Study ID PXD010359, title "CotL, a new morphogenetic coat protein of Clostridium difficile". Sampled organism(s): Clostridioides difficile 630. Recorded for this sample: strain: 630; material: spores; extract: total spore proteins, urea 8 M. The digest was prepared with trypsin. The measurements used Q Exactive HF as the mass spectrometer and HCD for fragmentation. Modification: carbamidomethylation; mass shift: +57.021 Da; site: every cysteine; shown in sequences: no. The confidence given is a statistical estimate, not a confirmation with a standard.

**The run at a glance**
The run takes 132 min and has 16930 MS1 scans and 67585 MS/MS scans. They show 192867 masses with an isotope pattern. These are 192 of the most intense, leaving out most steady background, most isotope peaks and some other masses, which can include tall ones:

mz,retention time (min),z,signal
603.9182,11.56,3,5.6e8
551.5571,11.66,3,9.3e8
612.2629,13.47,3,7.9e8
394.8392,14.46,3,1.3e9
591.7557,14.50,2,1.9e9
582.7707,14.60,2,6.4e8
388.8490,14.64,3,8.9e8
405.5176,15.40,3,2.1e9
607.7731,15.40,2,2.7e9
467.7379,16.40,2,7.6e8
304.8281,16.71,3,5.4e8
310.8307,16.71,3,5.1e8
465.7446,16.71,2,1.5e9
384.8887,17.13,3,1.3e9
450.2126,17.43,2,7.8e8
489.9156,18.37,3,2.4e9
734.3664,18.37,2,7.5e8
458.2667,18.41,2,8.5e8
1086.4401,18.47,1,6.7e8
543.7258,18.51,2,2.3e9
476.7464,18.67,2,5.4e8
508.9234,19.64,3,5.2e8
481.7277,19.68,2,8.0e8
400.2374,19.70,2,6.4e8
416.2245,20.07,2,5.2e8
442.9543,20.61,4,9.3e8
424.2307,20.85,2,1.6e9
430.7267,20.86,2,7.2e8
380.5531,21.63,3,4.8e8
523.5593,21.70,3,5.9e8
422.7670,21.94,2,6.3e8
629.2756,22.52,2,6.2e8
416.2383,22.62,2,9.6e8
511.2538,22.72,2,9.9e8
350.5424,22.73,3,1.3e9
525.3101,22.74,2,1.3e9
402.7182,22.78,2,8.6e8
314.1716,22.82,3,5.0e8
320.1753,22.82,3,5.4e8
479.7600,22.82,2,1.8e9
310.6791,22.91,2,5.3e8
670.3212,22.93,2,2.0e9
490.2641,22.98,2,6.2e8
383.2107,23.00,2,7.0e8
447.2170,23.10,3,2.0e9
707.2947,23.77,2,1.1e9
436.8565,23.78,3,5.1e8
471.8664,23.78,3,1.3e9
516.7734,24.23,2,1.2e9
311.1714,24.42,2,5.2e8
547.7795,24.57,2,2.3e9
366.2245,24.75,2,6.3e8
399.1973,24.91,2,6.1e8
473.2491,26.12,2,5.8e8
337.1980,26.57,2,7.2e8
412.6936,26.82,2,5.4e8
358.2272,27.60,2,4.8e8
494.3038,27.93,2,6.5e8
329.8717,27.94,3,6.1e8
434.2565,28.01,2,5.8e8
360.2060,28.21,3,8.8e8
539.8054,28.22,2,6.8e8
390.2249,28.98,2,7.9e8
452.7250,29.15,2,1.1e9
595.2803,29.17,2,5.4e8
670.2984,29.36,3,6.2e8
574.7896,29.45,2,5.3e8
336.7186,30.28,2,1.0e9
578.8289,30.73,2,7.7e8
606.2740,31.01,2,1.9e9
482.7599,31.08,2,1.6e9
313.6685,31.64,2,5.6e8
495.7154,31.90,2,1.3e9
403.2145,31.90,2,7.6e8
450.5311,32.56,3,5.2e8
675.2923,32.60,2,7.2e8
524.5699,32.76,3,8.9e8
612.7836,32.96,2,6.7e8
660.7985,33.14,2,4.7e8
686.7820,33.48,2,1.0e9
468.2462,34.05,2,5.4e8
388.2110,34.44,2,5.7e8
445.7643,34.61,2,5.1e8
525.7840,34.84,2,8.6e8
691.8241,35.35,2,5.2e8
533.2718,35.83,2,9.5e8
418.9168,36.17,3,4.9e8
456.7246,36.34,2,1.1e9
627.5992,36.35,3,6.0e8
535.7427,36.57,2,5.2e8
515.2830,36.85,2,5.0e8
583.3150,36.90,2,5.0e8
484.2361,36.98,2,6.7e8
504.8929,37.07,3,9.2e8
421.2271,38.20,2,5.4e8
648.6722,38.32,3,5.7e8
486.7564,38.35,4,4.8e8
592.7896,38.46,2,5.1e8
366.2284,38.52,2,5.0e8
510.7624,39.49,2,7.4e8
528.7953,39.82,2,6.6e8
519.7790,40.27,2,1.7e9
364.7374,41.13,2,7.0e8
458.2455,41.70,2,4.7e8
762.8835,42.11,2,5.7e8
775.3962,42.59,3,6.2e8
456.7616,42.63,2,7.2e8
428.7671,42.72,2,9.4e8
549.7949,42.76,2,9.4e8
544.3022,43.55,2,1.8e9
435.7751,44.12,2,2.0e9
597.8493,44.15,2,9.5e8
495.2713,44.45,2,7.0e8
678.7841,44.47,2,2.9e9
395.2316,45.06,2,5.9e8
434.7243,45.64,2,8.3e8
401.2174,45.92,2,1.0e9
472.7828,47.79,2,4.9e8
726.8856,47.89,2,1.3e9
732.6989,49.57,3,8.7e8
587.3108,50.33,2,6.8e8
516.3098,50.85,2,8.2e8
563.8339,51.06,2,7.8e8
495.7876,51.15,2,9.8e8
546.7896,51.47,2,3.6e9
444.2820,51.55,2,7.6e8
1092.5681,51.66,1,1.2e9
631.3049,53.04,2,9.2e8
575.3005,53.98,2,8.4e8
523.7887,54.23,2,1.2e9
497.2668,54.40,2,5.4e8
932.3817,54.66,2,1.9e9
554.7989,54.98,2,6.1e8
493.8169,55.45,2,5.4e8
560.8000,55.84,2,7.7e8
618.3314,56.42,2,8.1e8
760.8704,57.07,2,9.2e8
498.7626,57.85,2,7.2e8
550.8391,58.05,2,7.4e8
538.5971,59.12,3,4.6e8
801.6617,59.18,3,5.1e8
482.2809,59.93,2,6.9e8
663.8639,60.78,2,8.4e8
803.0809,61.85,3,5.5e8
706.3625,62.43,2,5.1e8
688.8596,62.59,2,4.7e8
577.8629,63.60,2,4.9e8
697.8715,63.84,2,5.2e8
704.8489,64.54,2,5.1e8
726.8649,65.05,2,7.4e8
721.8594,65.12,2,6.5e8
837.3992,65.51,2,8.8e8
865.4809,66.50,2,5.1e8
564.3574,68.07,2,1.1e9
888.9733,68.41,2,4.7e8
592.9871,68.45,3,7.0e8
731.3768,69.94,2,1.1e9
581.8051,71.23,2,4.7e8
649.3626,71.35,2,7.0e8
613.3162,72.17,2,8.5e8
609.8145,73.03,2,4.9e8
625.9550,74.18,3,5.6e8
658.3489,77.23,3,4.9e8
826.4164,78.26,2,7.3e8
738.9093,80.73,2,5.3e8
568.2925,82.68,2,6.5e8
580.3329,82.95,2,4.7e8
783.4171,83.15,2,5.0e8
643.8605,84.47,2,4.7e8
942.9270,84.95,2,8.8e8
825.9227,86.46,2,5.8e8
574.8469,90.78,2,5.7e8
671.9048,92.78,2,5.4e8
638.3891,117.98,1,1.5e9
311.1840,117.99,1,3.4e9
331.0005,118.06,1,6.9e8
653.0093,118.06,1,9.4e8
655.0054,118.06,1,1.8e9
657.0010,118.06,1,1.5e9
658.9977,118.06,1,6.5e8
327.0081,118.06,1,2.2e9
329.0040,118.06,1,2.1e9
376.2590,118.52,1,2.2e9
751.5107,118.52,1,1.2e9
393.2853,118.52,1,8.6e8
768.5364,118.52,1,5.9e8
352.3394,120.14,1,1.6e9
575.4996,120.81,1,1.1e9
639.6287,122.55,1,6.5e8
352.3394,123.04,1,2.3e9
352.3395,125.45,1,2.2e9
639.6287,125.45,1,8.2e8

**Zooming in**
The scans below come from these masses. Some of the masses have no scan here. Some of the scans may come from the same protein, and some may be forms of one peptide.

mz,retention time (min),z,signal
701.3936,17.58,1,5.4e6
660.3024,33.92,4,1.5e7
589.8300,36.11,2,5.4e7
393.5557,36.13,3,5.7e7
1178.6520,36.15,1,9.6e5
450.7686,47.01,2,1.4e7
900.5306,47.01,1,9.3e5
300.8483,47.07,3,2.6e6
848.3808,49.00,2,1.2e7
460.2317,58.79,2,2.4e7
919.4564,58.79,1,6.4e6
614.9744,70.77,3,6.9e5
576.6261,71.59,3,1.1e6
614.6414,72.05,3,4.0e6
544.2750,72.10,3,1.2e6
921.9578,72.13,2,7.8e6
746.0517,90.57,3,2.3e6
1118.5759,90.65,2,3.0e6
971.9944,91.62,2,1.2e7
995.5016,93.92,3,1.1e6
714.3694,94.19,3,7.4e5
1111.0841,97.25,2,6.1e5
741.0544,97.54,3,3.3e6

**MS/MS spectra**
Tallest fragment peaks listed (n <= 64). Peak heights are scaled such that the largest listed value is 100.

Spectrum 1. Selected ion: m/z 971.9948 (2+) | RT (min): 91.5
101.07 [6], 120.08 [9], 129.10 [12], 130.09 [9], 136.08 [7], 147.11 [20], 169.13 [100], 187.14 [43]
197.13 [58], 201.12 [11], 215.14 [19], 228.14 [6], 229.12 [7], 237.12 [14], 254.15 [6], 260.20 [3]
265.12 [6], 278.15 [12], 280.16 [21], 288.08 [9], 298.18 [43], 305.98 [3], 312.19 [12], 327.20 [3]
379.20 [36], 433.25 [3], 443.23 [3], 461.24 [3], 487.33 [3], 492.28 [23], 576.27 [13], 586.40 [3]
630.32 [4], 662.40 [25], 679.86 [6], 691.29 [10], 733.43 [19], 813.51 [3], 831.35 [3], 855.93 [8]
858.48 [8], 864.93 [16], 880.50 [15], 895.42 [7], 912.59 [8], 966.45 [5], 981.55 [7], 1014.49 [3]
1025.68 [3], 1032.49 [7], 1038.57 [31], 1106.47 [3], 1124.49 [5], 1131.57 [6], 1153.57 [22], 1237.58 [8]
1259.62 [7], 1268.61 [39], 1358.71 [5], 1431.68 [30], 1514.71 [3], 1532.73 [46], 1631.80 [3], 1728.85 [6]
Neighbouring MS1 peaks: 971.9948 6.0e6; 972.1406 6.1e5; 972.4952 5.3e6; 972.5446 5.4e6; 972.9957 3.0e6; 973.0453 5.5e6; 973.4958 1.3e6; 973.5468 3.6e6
Fragment assignments: 120.08 -> immonium F; 129.10 -> y1-H2O; 130.09 -> y1-NH3; 136.08 -> immonium Y; 147.11 -> y1; 187.14 -> a2; 197.13 -> b2-H2O; 201.12 -> VT internal; 215.14 -> b2; 237.12 -> TY-CO internal; 265.12 -> TY internal; 278.15 -> y2; 280.16 -> PVT-H2O internal; 288.08 -> DDG internal; 298.18 -> PVT internal; 312.19 -> b3; 379.20 -> y3; 461.24 -> PVTY internal; 492.28 -> y4; 576.27 -> PVTYD internal; 662.40 -> y6; 691.29 -> PVTYDD internal; 733.43 -> y7; 855.93 -> y16-H2O^2; 864.93 -> y16^2; 880.50 -> y8; 981.55 -> y9; 1038.57 -> y10; 1268.61 -> y12; 1431.68 -> y13; 1514.71 -> y14-H2O; 1532.73 -> y14; 1631.80 -> y15; 1728.85 -> y16
Likeliest peptide: TLPVTYDDGTFAGIITMK - 0.99
Protein: inorganic diphosphatase (ppaC, Q18D73)
Likely also present: VEFNDADKLVQVVQVIK (2+), giving 229.12 -> b2; 260.20 -> y2; 487.33 -> y4; 586.40 -> y5; 912.59 -> y8; 1025.68 -> y9; 1131.57 -> b10; 1259.62 -> b11

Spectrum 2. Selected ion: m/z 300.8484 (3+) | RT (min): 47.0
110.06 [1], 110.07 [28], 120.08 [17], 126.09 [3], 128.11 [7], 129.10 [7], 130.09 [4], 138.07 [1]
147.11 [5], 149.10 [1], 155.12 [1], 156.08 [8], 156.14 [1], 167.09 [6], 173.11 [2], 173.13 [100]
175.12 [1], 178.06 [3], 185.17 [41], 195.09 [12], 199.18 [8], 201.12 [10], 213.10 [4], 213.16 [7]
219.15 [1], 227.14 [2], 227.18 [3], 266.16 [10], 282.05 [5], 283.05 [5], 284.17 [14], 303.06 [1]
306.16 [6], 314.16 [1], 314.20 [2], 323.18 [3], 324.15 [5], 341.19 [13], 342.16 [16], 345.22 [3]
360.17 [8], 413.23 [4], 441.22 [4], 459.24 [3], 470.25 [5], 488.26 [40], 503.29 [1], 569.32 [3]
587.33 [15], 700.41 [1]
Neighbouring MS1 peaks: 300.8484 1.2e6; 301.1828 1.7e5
Fragment assignments: 110.07 -> immonium H; 120.08 -> immonium F; 129.10 -> y1-H2O; 130.09 -> y1-NH3; 147.11 -> y1; 167.09 -> GH-CO internal; 173.13 -> a2; 185.17 -> LV-CO internal; 195.09 -> GH internal; 199.18 -> LL-CO internal; 201.12 -> b2; 213.16 -> LV internal; 227.18 -> LL internal; 266.16 -> y2-H2O; 284.17 -> y2; 314.20 -> b3; 323.18 -> y3-H2O; 341.19 -> y3; 342.16 -> FGH internal; 441.22 -> VFGH internal; 470.25 -> y4-H2O; 488.26 -> y4; 587.33 -> y5; 700.41 -> y6
Likeliest peptide: SLLVFGHK - 0.99
Protein: inorganic diphosphatase (ppaC, Q18D73)

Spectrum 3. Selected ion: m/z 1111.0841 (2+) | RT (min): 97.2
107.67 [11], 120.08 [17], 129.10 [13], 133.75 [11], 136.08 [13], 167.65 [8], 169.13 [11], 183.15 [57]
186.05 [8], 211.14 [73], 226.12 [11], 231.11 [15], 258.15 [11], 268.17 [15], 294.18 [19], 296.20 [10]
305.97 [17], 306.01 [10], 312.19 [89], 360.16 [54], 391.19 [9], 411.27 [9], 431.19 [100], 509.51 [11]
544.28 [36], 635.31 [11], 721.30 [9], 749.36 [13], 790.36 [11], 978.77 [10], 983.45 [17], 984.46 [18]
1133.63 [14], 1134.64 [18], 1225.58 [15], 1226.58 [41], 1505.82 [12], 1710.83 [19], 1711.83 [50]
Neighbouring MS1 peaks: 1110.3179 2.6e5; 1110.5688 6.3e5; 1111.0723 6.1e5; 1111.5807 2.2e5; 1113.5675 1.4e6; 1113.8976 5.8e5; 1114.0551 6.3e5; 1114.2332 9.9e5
Fragment assignments: 129.10 -> y1-H2O; 136.08 -> immonium Y; 258.15 -> y2-H2O; 296.20 -> b3; 391.19 -> y3; 635.31 -> y5; 749.36 -> y6; 983.45 -> y8; 1225.58 -> y10; 1226.58 -> y10 13C; 1710.83 -> y15; 1711.83 -> y15 13C
Likeliest peptide: VVPLTPTSSILEAYNLMDEK as its M+1 isotope - 0.90
Protein: inorganic diphosphatase (ppaC, Q18D73)

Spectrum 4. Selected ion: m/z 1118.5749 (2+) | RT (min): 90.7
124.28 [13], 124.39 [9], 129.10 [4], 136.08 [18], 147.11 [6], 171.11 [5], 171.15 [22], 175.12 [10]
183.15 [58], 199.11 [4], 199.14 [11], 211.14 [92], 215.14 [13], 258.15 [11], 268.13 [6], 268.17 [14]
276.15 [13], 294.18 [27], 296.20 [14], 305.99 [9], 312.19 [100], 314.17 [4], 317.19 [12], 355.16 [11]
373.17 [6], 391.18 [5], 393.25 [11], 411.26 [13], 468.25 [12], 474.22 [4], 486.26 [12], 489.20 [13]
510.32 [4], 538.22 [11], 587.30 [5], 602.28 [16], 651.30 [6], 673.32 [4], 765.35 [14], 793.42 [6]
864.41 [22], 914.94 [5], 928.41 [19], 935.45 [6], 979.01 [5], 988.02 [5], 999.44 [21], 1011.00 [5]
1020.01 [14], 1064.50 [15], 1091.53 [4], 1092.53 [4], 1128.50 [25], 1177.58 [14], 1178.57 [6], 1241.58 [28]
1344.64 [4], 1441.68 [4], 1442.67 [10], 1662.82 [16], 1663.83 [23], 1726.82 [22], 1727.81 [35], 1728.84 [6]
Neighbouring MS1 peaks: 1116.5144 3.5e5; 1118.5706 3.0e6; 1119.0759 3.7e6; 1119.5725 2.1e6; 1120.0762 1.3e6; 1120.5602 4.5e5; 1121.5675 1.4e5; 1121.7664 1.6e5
Fragment assignments: 129.10 -> y1-H2O; 136.08 -> immonium Y; 147.11 -> y1; 171.15 -> a2; 199.14 -> b2; 258.15 -> y2-H2O; 276.15 -> y2; 294.18 -> PLT-H2O internal; 296.20 -> b3; 312.19 -> PLT internal; 314.17 -> LEA internal; 373.17 -> y3-H2O; 391.18 -> y3; 411.26 -> VPLT internal; 474.22 -> y4-CH4SO; 486.26 -> PTSSI internal; 538.22 -> y4; 587.30 -> y5-CH4SO; 651.30 -> y5; 765.35 -> y6; 864.41 -> y7-CH4SO; 928.41 -> y7; 935.45 -> y8-CH4SO; 999.44 -> y8; 1011.00 -> y18-NH3^2; 1128.50 -> y9; 1241.58 -> y10; 1441.68 -> y12; 1662.82 -> y15-CH4SO; 1663.83 -> y15-CH4SO 13C; 1726.82 -> y15; 1727.81 -> y15 13C
Likeliest peptide: VVPLTPTSSILEAYNLM[Oxidation]DEK - 0.99
Protein: inorganic diphosphatase (ppaC, Q18D73)

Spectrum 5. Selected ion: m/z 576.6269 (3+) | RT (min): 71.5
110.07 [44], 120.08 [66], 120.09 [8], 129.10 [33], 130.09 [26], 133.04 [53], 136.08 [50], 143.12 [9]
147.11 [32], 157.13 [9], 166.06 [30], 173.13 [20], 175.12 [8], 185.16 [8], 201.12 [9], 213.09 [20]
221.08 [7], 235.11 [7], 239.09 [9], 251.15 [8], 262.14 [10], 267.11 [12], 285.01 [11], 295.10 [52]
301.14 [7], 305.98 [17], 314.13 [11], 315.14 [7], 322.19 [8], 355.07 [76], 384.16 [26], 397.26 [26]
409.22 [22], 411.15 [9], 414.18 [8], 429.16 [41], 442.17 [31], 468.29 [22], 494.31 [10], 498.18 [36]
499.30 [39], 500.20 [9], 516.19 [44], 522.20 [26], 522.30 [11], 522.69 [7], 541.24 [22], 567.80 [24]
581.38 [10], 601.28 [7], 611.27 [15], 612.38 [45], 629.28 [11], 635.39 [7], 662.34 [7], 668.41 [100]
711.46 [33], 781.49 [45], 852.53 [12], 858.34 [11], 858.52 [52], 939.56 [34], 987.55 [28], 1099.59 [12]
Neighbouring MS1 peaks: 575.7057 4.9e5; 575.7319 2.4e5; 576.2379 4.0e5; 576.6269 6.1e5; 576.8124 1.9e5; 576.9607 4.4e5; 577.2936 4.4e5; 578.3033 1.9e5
Fragment assignments: 110.07 -> immonium H; 129.10 -> y1-H2O; 130.09 -> y1-NH3; 133.04 -> immonium C(cam); 147.11 -> y1; 213.09 -> b2; 314.13 -> b3; 322.19 -> LAH internal; 397.26 -> y3; 409.22 -> SLAH internal; 411.15 -> b4-H2O; 429.16 -> b4; 468.29 -> y4; 498.18 -> b5-H2O; 516.19 -> b5; 581.38 -> y5; 601.28 -> a6; 611.27 -> b6-H2O; 629.28 -> b6; 668.41 -> y6; 781.49 -> y7; 852.53 -> y8; 939.56 -> y9; 1099.59 -> y10
Likeliest peptide: PDTDSICSAISLAHLK - 0.99
Protein: inorganic diphosphatase (ppaC, Q18D73)

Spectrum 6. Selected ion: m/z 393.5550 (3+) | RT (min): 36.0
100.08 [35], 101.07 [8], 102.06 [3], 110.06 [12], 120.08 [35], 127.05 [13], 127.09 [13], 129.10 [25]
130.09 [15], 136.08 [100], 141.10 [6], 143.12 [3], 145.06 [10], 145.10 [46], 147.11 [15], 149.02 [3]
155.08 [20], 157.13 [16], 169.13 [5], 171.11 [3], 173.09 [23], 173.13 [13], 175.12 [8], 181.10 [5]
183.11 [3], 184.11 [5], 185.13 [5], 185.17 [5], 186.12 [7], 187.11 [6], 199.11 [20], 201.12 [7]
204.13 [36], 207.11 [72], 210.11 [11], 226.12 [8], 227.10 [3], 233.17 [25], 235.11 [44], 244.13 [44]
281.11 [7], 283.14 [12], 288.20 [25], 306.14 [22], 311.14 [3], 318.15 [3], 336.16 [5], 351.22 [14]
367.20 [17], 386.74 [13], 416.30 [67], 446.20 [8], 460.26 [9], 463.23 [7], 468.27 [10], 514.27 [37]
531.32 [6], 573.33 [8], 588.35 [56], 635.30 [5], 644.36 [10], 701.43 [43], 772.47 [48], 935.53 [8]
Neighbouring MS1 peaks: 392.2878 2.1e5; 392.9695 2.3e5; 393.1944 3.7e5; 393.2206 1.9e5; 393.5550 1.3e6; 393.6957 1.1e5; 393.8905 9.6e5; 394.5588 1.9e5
Fragment assignments: 129.10 -> y1-H2O; 130.09 -> y1-NH3; 136.08 -> immonium Y; 143.12 -> LG-CO internal; 145.10 -> a2; 147.11 -> y1; 155.08 -> b2-H2O; 157.13 -> AL-CO internal; 171.11 -> LG internal; 173.09 -> b2; 185.13 -> AL internal; 207.11 -> AY-CO internal; 226.12 -> b3-H2O; 235.11 -> AY internal; 244.13 -> b3; 306.14 -> AYA internal; 318.15 -> TAY-H2O internal; 336.16 -> TAY internal; 351.22 -> y6^2; 386.74 -> y7^2; 416.30 -> y3; 468.27 -> y8^2; 531.32 -> y4; 588.35 -> y5; 701.43 -> y6; 772.47 -> y7; 935.53 -> y8
Likeliest peptide: ATAYALGDIRK - 0.99
Protein: inorganic diphosphatase (ppaC, Q18D73)

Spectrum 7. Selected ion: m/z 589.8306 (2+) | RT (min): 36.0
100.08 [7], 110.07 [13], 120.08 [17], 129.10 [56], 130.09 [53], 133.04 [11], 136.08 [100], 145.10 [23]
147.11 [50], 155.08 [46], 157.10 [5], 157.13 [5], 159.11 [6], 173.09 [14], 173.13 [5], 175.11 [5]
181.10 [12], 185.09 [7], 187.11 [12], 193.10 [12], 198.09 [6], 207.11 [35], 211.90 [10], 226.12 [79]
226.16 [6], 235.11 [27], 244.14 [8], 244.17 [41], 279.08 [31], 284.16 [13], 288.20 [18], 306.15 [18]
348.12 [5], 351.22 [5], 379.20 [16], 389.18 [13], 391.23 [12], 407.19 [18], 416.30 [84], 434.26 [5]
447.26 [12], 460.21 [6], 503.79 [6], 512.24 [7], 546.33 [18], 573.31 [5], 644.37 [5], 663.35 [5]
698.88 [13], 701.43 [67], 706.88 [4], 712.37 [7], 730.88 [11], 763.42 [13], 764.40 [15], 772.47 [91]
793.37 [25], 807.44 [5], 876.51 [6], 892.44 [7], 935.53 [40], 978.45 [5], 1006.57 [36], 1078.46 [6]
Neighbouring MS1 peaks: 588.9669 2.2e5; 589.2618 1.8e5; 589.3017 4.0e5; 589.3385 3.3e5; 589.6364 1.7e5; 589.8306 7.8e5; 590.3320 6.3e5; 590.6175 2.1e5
Same neutral mass as scan 6, at another charge and at about the same time. Shared peaks include scan 6's b2, y1, y3, y6, y6^2, y7 and y8.
Fragment assignments: 129.10 -> y1-H2O; 130.09 -> y1-NH3; 136.08 -> immonium Y; 145.10 -> a2; 147.11 -> y1; 155.08 -> b2-H2O; 173.09 -> b2; 207.11 -> AY-CO internal; 226.12 -> b3-H2O; 235.11 -> AY internal; 306.15 -> AYA internal; 351.22 -> y6^2; 379.20 -> a4; 389.18 -> b4-H2O; 407.19 -> b4; 416.30 -> y3; 503.79 -> y9^2; 573.31 -> b6-H2O; 701.43 -> y6; 772.47 -> y7; 935.53 -> y8; 1006.57 -> y9
Likeliest peptide: ATAYALGDIRK - 0.99
Protein: inorganic diphosphatase (ppaC, Q18D73)

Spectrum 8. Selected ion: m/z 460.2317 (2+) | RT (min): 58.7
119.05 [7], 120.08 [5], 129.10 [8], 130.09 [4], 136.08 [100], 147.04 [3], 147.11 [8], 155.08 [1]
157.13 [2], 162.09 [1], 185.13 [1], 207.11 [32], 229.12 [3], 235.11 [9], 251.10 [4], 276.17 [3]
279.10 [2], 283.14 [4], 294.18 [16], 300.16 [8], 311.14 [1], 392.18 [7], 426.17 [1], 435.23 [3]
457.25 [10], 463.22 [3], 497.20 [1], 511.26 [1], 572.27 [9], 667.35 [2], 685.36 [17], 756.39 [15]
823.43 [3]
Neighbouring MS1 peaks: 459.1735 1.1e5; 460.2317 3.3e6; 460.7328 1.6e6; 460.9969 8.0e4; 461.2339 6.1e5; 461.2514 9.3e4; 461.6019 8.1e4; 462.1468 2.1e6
Fragment assignments: 120.08 -> immonium F; 129.10 -> y1-H2O; 130.09 -> y1-NH3; 136.08 -> immonium Y; 147.11 -> y1; 157.13 -> AL-CO internal; 185.13 -> AL internal; 207.11 -> a2; 229.12 -> LD internal; 235.11 -> b2; 251.10 -> DY-CO internal; 276.17 -> y2-H2O; 279.10 -> DY internal; 283.14 -> YF-CO internal; 294.18 -> y2; 300.16 -> ALD internal; 311.14 -> YF internal; 392.18 -> LDY internal; 435.23 -> a4; 457.25 -> y3; 463.22 -> b4; 572.27 -> y4; 667.35 -> y5-H2O; 685.36 -> y5; 756.39 -> y6
Likeliest peptide: YALDYFK - 0.99
Protein: inorganic diphosphatase (ppaC, Q18D73)

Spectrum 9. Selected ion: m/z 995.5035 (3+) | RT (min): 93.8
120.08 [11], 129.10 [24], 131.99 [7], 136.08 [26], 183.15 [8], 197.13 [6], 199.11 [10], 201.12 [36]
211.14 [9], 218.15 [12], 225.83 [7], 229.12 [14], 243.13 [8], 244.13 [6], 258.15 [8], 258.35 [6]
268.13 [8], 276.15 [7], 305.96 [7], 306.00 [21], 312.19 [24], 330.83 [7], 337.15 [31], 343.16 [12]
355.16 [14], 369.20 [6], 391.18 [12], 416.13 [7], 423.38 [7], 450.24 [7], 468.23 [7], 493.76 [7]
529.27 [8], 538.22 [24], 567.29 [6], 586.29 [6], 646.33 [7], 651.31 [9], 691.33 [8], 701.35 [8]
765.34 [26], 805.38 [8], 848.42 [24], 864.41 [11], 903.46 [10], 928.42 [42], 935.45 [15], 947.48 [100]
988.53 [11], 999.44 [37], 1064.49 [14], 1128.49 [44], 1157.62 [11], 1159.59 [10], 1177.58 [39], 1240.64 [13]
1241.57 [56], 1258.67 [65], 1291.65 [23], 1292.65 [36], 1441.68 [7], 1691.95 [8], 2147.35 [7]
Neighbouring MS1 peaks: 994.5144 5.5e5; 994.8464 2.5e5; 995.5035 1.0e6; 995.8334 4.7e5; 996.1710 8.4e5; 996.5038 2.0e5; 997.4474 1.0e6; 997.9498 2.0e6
Against scan 4, this peptide measures about 748.35 Da heavier. The peaks in common include that scan's y4, y5, y6, y7, y8, y9, y10 and y12. Moved by the same mass: scan 4's b2 to 947.48 (b8 here).
Fragment assignments: 129.10 -> y1-H2O; 136.08 -> immonium Y; 183.15 -> PL-CO internal; 197.13 -> VP internal; 199.11 -> TP internal; 201.12 -> a2; 211.14 -> PL internal; 229.12 -> b2; 243.13 -> LE internal; 258.15 -> y2-H2O; 276.15 -> y2; 312.19 -> PLT internal; 343.16 -> b3; 391.18 -> y3; 538.22 -> y4; 651.31 -> y5; 701.35 -> y6-CH4SO; 765.34 -> y6; 848.42 -> b7; 864.41 -> y7-CH4SO; 928.42 -> y7; 947.48 -> b8; 999.44 -> y8; 1064.49 -> y9-CH4SO; 1128.49 -> y9; 1157.62 -> b10; 1177.58 -> y10-CH4SO; 1240.64 -> b11-H2O; 1241.57 -> y10; 1258.67 -> b11; 1441.68 -> y12
Likeliest peptide: DLNYDKVVPLTPTSSILEAYNLM[Oxidation]DEK - 0.90
Protein: inorganic diphosphatase (ppaC, Q18D73)

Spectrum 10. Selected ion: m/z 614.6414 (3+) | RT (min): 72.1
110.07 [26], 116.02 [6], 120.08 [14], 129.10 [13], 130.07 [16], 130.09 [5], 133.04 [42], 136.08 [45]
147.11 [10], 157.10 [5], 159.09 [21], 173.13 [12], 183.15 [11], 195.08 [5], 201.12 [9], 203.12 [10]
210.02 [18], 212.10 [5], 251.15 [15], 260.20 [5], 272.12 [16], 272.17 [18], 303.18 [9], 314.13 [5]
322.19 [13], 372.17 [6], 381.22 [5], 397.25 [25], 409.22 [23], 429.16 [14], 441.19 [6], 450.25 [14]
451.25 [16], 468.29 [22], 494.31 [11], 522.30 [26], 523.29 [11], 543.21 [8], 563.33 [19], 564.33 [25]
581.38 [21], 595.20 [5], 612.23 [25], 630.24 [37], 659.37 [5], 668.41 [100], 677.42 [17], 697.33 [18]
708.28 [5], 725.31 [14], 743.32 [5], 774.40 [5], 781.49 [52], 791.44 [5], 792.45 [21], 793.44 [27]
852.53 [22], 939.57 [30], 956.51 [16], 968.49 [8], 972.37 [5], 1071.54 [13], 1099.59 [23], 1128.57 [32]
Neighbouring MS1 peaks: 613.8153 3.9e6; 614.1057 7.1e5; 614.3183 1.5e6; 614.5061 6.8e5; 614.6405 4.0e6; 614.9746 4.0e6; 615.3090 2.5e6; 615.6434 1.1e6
Against scan 5, the neutral mass is about 114.04 Da heavier. The peaks in common include scan 5's y3, y4, y5, y6, y7, y8, y9 and y10. Moved by the same mass: scan 5's b4 to 543.21 (b5 here), b5 to 630.24 (b6 here), b6 to 743.32 (b7 here).
Fragment assignments: 110.07 -> immonium H; 129.10 -> y1-H2O; 130.09 -> y1-NH3; 133.04 -> immonium C(cam); 147.11 -> y1; 173.13 -> SI-CO internal; 195.08 -> b2-NH3; 201.12 -> SI internal; 212.10 -> b2; 251.15 -> HL internal; 260.20 -> y2; 314.13 -> PDT internal; 322.19 -> LAH internal; 397.25 -> y3; 429.16 -> PDTD internal; 468.29 -> y4; 543.21 -> b5; 581.38 -> y5; 612.23 -> b6-H2O; 630.24 -> b6; 668.41 -> y6; 725.31 -> b7-H2O; 743.32 -> b7; 781.49 -> y7; 852.53 -> y8; 939.57 -> y9; 972.37 -> b9-H2O; 1099.59 -> y10
Likeliest peptide: NPDTDSICSAISLAHLK - 0.95
Protein: inorganic diphosphatase (ppaC, Q18D73)
Likely also present: VGDYDIIFAGR (2+), giving 157.10 -> b2; 272.12 -> b3; 303.18 -> y3; 450.25 -> y4; 563.33 -> y5; 791.44 -> y7

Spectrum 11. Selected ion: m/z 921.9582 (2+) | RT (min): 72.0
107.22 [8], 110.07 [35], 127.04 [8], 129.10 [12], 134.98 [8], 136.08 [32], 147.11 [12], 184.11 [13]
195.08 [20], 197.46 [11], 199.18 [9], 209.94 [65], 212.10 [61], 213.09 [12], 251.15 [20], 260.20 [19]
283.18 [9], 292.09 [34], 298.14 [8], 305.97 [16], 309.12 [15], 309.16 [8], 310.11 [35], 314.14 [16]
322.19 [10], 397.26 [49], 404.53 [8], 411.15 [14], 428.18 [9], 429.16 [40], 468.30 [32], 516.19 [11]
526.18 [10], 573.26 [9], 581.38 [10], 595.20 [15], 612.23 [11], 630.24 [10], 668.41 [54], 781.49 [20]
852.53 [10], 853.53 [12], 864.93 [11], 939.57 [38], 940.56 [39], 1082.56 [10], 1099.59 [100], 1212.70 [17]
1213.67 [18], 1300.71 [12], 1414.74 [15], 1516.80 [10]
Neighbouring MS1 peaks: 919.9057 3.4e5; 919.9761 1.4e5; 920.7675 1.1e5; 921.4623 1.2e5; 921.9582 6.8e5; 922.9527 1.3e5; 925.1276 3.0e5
Fragment assignments: 110.07 -> immonium H; 129.10 -> y1-H2O; 147.11 -> y1; 184.11 -> a2; 195.08 -> b2-NH3; 212.10 -> b2; 213.09 -> PD internal; 251.15 -> HL internal; 260.20 -> y2; 309.12 -> b3-H2O; 310.11 -> b3-NH3; 314.14 -> PDT internal; 322.19 -> LAH internal; 397.26 -> y3; 411.15 -> b4-NH3; 428.18 -> b4; 429.16 -> PDTD internal; 468.30 -> y4; 516.19 -> PDTDS internal; 526.18 -> b5-NH3; 581.38 -> y5; 630.24 -> b6; 668.41 -> y6; 781.49 -> y7; 852.53 -> y8; 853.53 -> y8 13C; 939.57 -> y9; 1099.59 -> y10; 1414.74 -> y13
Likeliest peptide: NPDTDSICSAISLAHLK as its M+1 isotope - 0.99
Protein: inorganic diphosphatase (ppaC, Q18D73)

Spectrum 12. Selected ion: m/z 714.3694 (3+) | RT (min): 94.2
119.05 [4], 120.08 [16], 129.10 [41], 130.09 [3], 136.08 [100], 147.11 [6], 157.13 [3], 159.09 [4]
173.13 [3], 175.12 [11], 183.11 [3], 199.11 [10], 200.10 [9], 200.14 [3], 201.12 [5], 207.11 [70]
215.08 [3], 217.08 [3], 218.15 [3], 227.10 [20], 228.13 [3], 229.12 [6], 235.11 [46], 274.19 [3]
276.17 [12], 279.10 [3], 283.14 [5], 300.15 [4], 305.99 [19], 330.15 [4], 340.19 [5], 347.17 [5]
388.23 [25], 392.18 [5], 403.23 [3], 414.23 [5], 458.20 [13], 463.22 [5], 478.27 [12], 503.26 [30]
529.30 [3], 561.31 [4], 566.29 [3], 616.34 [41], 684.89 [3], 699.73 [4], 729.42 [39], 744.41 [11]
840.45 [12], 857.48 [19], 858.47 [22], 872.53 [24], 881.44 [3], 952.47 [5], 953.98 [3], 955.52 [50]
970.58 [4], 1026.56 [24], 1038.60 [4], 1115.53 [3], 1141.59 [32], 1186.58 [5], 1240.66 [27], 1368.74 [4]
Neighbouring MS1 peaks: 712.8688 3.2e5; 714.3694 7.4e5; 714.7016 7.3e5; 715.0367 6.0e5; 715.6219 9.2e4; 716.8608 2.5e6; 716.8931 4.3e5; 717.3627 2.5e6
Against scan 8, this peptide measures about 1221.64 Da heavier. The peaks in common include that scan's b2 and b4. Moved by the same mass: that scan's y1 to 1368.74 (y12 here).
Fragment assignments: 120.08 -> immonium F; 136.08 -> immonium Y; 175.12 -> y1; 199.11 -> PE-CO internal; 201.12 -> LD-CO internal; 207.11 -> a2; 227.10 -> PE internal; 229.12 -> LD internal; 235.11 -> b2; 274.19 -> y2; 276.17 -> FK internal; 279.10 -> DY internal; 300.15 -> ALD internal; 340.19 -> PEI internal; 388.23 -> y3; 392.18 -> LDY internal; 414.23 -> KVDA internal; 463.22 -> b4; 478.27 -> y8^2; 503.26 -> y4; 616.34 -> y5; 684.89 -> y12^2; 729.42 -> y6; 840.45 -> y7-H2O; 858.47 -> y7; 955.52 -> y8; 1026.56 -> y9; 1115.53 -> b9; 1141.59 -> y10; 1186.58 -> b10; 1240.66 -> y11; 1368.74 -> y12
Likeliest peptide: YALDYFKVDAPEILDNVR - 0.99
Protein: inorganic diphosphatase (ppaC, Q18D73)

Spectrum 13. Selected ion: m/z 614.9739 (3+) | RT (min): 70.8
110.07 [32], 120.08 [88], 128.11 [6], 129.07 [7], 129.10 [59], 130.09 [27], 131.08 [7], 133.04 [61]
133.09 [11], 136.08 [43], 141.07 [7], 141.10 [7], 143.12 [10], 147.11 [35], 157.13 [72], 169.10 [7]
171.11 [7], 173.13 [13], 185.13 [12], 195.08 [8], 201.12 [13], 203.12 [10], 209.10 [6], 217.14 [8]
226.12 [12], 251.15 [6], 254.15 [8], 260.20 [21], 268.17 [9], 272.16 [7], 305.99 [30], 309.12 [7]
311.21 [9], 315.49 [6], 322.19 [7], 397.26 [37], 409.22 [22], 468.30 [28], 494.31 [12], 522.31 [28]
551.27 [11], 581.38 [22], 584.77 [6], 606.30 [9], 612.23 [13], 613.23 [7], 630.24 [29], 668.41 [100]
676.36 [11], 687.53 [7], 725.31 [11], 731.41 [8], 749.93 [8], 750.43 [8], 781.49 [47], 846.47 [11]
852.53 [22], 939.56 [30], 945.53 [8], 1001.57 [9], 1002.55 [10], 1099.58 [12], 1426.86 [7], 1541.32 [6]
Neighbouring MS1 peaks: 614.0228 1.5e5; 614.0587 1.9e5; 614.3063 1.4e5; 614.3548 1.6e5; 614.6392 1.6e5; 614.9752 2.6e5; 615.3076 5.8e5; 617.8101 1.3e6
Fragment assignments: 110.07 -> immonium H; 129.10 -> y1-H2O; 130.09 -> y1-NH3; 133.04 -> immonium C(cam); 147.11 -> y1; 195.08 -> b2-NH3; 254.15 -> SAI-H2O internal; 260.20 -> y2; 272.16 -> SAI internal; 309.12 -> b3-H2O; 322.19 -> LAH internal; 397.26 -> y3; 409.22 -> SLAH internal; 468.30 -> y4; 581.38 -> y5; 612.23 -> b6-H2O; 630.24 -> b6; 668.41 -> y6; 725.31 -> b7-H2O; 781.49 -> y7; 852.53 -> y8; 939.56 -> y9
Likeliest peptide: NPDTDSICSAISLAHLK as its M+1 isotope - 0.99
Protein: inorganic diphosphatase (ppaC, Q18D73)

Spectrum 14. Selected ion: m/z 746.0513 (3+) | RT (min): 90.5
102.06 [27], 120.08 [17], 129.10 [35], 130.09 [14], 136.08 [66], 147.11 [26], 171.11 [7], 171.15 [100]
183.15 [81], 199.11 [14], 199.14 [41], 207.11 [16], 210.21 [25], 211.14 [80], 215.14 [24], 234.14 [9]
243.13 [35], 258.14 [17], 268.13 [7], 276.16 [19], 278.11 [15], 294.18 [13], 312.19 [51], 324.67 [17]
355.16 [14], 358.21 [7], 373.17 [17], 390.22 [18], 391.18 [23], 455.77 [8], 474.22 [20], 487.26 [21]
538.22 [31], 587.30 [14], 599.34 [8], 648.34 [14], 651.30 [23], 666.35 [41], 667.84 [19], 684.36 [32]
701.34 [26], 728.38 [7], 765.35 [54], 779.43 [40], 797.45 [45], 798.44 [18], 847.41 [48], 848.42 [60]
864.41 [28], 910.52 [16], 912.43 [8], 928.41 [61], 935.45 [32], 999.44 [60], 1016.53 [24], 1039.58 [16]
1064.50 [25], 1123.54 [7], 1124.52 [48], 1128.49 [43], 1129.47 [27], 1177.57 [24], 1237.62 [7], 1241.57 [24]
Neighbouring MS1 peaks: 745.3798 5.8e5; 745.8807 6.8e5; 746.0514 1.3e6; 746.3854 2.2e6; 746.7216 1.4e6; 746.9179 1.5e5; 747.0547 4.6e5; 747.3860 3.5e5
The same neutral mass as scan 4, in a different charge state and at about the same time. Recurring here: that scan's y3, y4, y5, y6, y7, y8, y9 and y10.
Fragment assignments: 102.06 -> immonium E; 129.10 -> y1-H2O; 130.09 -> y1-NH3; 136.08 -> immonium Y; 147.11 -> y1; 171.15 -> a2; 199.14 -> b2; 258.14 -> y2-H2O; 276.16 -> y2; 294.18 -> PLT-H2O internal; 312.19 -> PLT internal; 373.17 -> y3-H2O; 391.18 -> y3; 474.22 -> y4-CH4SO; 538.22 -> y4; 587.30 -> y5-CH4SO; 599.34 -> PTSSIL internal; 651.30 -> y5; 701.34 -> y6-CH4SO; 765.35 -> y6; 864.41 -> y7-CH4SO; 928.41 -> y7; 935.45 -> y8-CH4SO; 999.44 -> y8; 1128.49 -> y9; 1177.57 -> y10-CH4SO; 1241.57 -> y10
Likeliest peptide: VVPLTPTSSILEAYNLM[Oxidation]DEK - 0.99
Protein: inorganic diphosphatase (ppaC, Q18D73)

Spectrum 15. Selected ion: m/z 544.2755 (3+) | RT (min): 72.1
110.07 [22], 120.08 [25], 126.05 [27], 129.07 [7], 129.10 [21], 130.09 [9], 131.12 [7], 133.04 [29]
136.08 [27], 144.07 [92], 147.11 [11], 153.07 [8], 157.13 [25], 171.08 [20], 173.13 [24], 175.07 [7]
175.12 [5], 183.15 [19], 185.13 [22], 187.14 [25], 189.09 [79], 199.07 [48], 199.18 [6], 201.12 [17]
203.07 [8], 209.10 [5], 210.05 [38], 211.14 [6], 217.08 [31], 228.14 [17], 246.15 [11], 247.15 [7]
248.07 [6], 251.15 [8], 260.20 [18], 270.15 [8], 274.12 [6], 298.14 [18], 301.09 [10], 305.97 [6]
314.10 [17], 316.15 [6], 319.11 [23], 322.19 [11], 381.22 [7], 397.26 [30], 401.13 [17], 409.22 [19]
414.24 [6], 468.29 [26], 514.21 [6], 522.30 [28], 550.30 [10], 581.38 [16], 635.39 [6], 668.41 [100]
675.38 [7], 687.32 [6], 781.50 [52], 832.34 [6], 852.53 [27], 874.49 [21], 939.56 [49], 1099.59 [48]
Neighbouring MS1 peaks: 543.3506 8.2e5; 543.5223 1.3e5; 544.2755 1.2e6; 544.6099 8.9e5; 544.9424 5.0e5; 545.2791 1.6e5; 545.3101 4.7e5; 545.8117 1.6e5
Compared with scan 5, the neutral mass is about 97.05 Da lighter. The peaks in common include that scan's y3, y4, y5, y6, y7, y8, y9 and y10. Moved by the same mass: that scan's b3 to 217.08 (b2 here).
Fragment assignments: 110.07 -> immonium H; 129.10 -> y1-H2O; 130.09 -> y1-NH3; 133.04 -> immonium C(cam); 147.11 -> y1; 157.13 -> AI-CO internal; 173.13 -> SI-CO internal; 175.07 -> DS-CO internal; 185.13 -> AI internal; 189.09 -> a2; 199.07 -> b2-H2O; 201.12 -> SI internal; 203.07 -> DS internal; 209.10 -> AH internal; 217.08 -> b2; 248.07 -> CS internal; 251.15 -> HL internal; 260.20 -> y2; 274.12 -> IC internal; 298.14 -> DSI-H2O internal; 301.09 -> CSA-H2O internal; 314.10 -> b3-H2O; 316.15 -> DSI internal; 319.11 -> CSA internal; 322.19 -> LAH internal; 397.26 -> y3; 401.13 -> b4-H2O; 409.22 -> SLAH internal; 468.29 -> y4; 514.21 -> b5-H2O; 550.30 -> y10^2; 581.38 -> y5; 668.41 -> y6; 781.50 -> y7; 852.53 -> y8; 939.56 -> y9; 1099.59 -> y10
Likeliest peptide: DTDSICSAISLAHLK - 0.99
Protein: inorganic diphosphatase (ppaC, Q18D73)

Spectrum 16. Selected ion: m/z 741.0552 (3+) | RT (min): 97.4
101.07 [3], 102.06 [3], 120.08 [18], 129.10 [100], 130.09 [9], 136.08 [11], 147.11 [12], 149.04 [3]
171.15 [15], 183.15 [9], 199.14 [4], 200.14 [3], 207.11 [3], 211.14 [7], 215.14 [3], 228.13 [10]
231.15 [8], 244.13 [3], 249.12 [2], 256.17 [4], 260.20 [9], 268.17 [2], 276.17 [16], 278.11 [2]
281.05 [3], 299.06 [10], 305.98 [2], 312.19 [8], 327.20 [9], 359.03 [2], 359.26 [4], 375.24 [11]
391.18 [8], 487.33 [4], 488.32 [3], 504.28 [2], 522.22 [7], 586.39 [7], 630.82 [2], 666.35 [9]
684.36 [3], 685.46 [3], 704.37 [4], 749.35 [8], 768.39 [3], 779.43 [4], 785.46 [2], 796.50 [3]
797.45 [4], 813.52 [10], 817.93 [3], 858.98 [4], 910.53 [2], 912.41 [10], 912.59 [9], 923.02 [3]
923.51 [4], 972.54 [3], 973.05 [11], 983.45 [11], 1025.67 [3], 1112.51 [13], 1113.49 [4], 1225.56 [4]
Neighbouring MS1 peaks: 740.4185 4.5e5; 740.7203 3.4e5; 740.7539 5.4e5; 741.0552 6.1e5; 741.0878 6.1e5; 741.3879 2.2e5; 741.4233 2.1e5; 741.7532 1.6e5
Fragment assignments: 102.06 -> immonium E; 129.10 -> y1-H2O; 130.09 -> y1-NH3; 136.08 -> immonium Y; 147.11 -> y1; 171.15 -> a2; 199.14 -> b2; 312.19 -> PLT internal; 391.18 -> y3; 522.22 -> y4; 749.35 -> y6; 912.41 -> y7; 983.45 -> y8; 1112.51 -> y9; 1225.56 -> y10
Likeliest peptide: VVPLTPTSSILEAYNLMDEK as its M+1 isotope - 0.90
Protein: inorganic diphosphatase (ppaC, Q18D73)

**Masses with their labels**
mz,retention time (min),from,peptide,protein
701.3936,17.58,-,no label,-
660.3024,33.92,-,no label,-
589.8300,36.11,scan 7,ATAYALGDIRK,ppaC
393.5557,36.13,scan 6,ATAYALGDIRK,ppaC
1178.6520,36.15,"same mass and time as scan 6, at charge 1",ATAYALGDIRK,ppaC
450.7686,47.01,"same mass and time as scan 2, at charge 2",SLLVFGHK,ppaC
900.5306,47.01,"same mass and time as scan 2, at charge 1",SLLVFGHK,ppaC
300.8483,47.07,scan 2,SLLVFGHK,ppaC
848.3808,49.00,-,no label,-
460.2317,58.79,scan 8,YALDYFK,ppaC
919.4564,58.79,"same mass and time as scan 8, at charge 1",YALDYFK,ppaC
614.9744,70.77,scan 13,NPDTDSICSAISLAHLK as its M+1 isotope,ppaC
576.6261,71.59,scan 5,PDTDSICSAISLAHLK,ppaC
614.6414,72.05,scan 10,NPDTDSICSAISLAHLK,ppaC
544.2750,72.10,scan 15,DTDSICSAISLAHLK,ppaC
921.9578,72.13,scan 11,NPDTDSICSAISLAHLK as its M+1 isotope,ppaC
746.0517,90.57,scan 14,VVPLTPTSSILEAYNLM[Oxidation]DEK,ppaC
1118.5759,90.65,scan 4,VVPLTPTSSILEAYNLM[Oxidation]DEK,ppaC
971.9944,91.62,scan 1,TLPVTYDDGTFAGIITMK,ppaC
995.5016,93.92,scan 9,DLNYDKVVPLTPTSSILEAYNLM[Oxidation]DEK,ppaC
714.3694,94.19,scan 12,YALDYFKVDAPEILDNVR,ppaC
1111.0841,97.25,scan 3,VVPLTPTSSILEAYNLMDEK as its M+1 isotope,ppaC
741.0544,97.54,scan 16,VVPLTPTSSILEAYNLMDEK as its M+1 isotope,ppaC

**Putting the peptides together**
- Scans 1, 2, 3, 4, 5, 6, 7, 8, 9, 10, 11, 12, 13, 14, 15 and 16: 10 peptides of inorganic diphosphatase (ppaC, Q18D73). These scans cover residues 2-26, 33-43, 47-64, 69-94 and 98-115 of its 532 residues.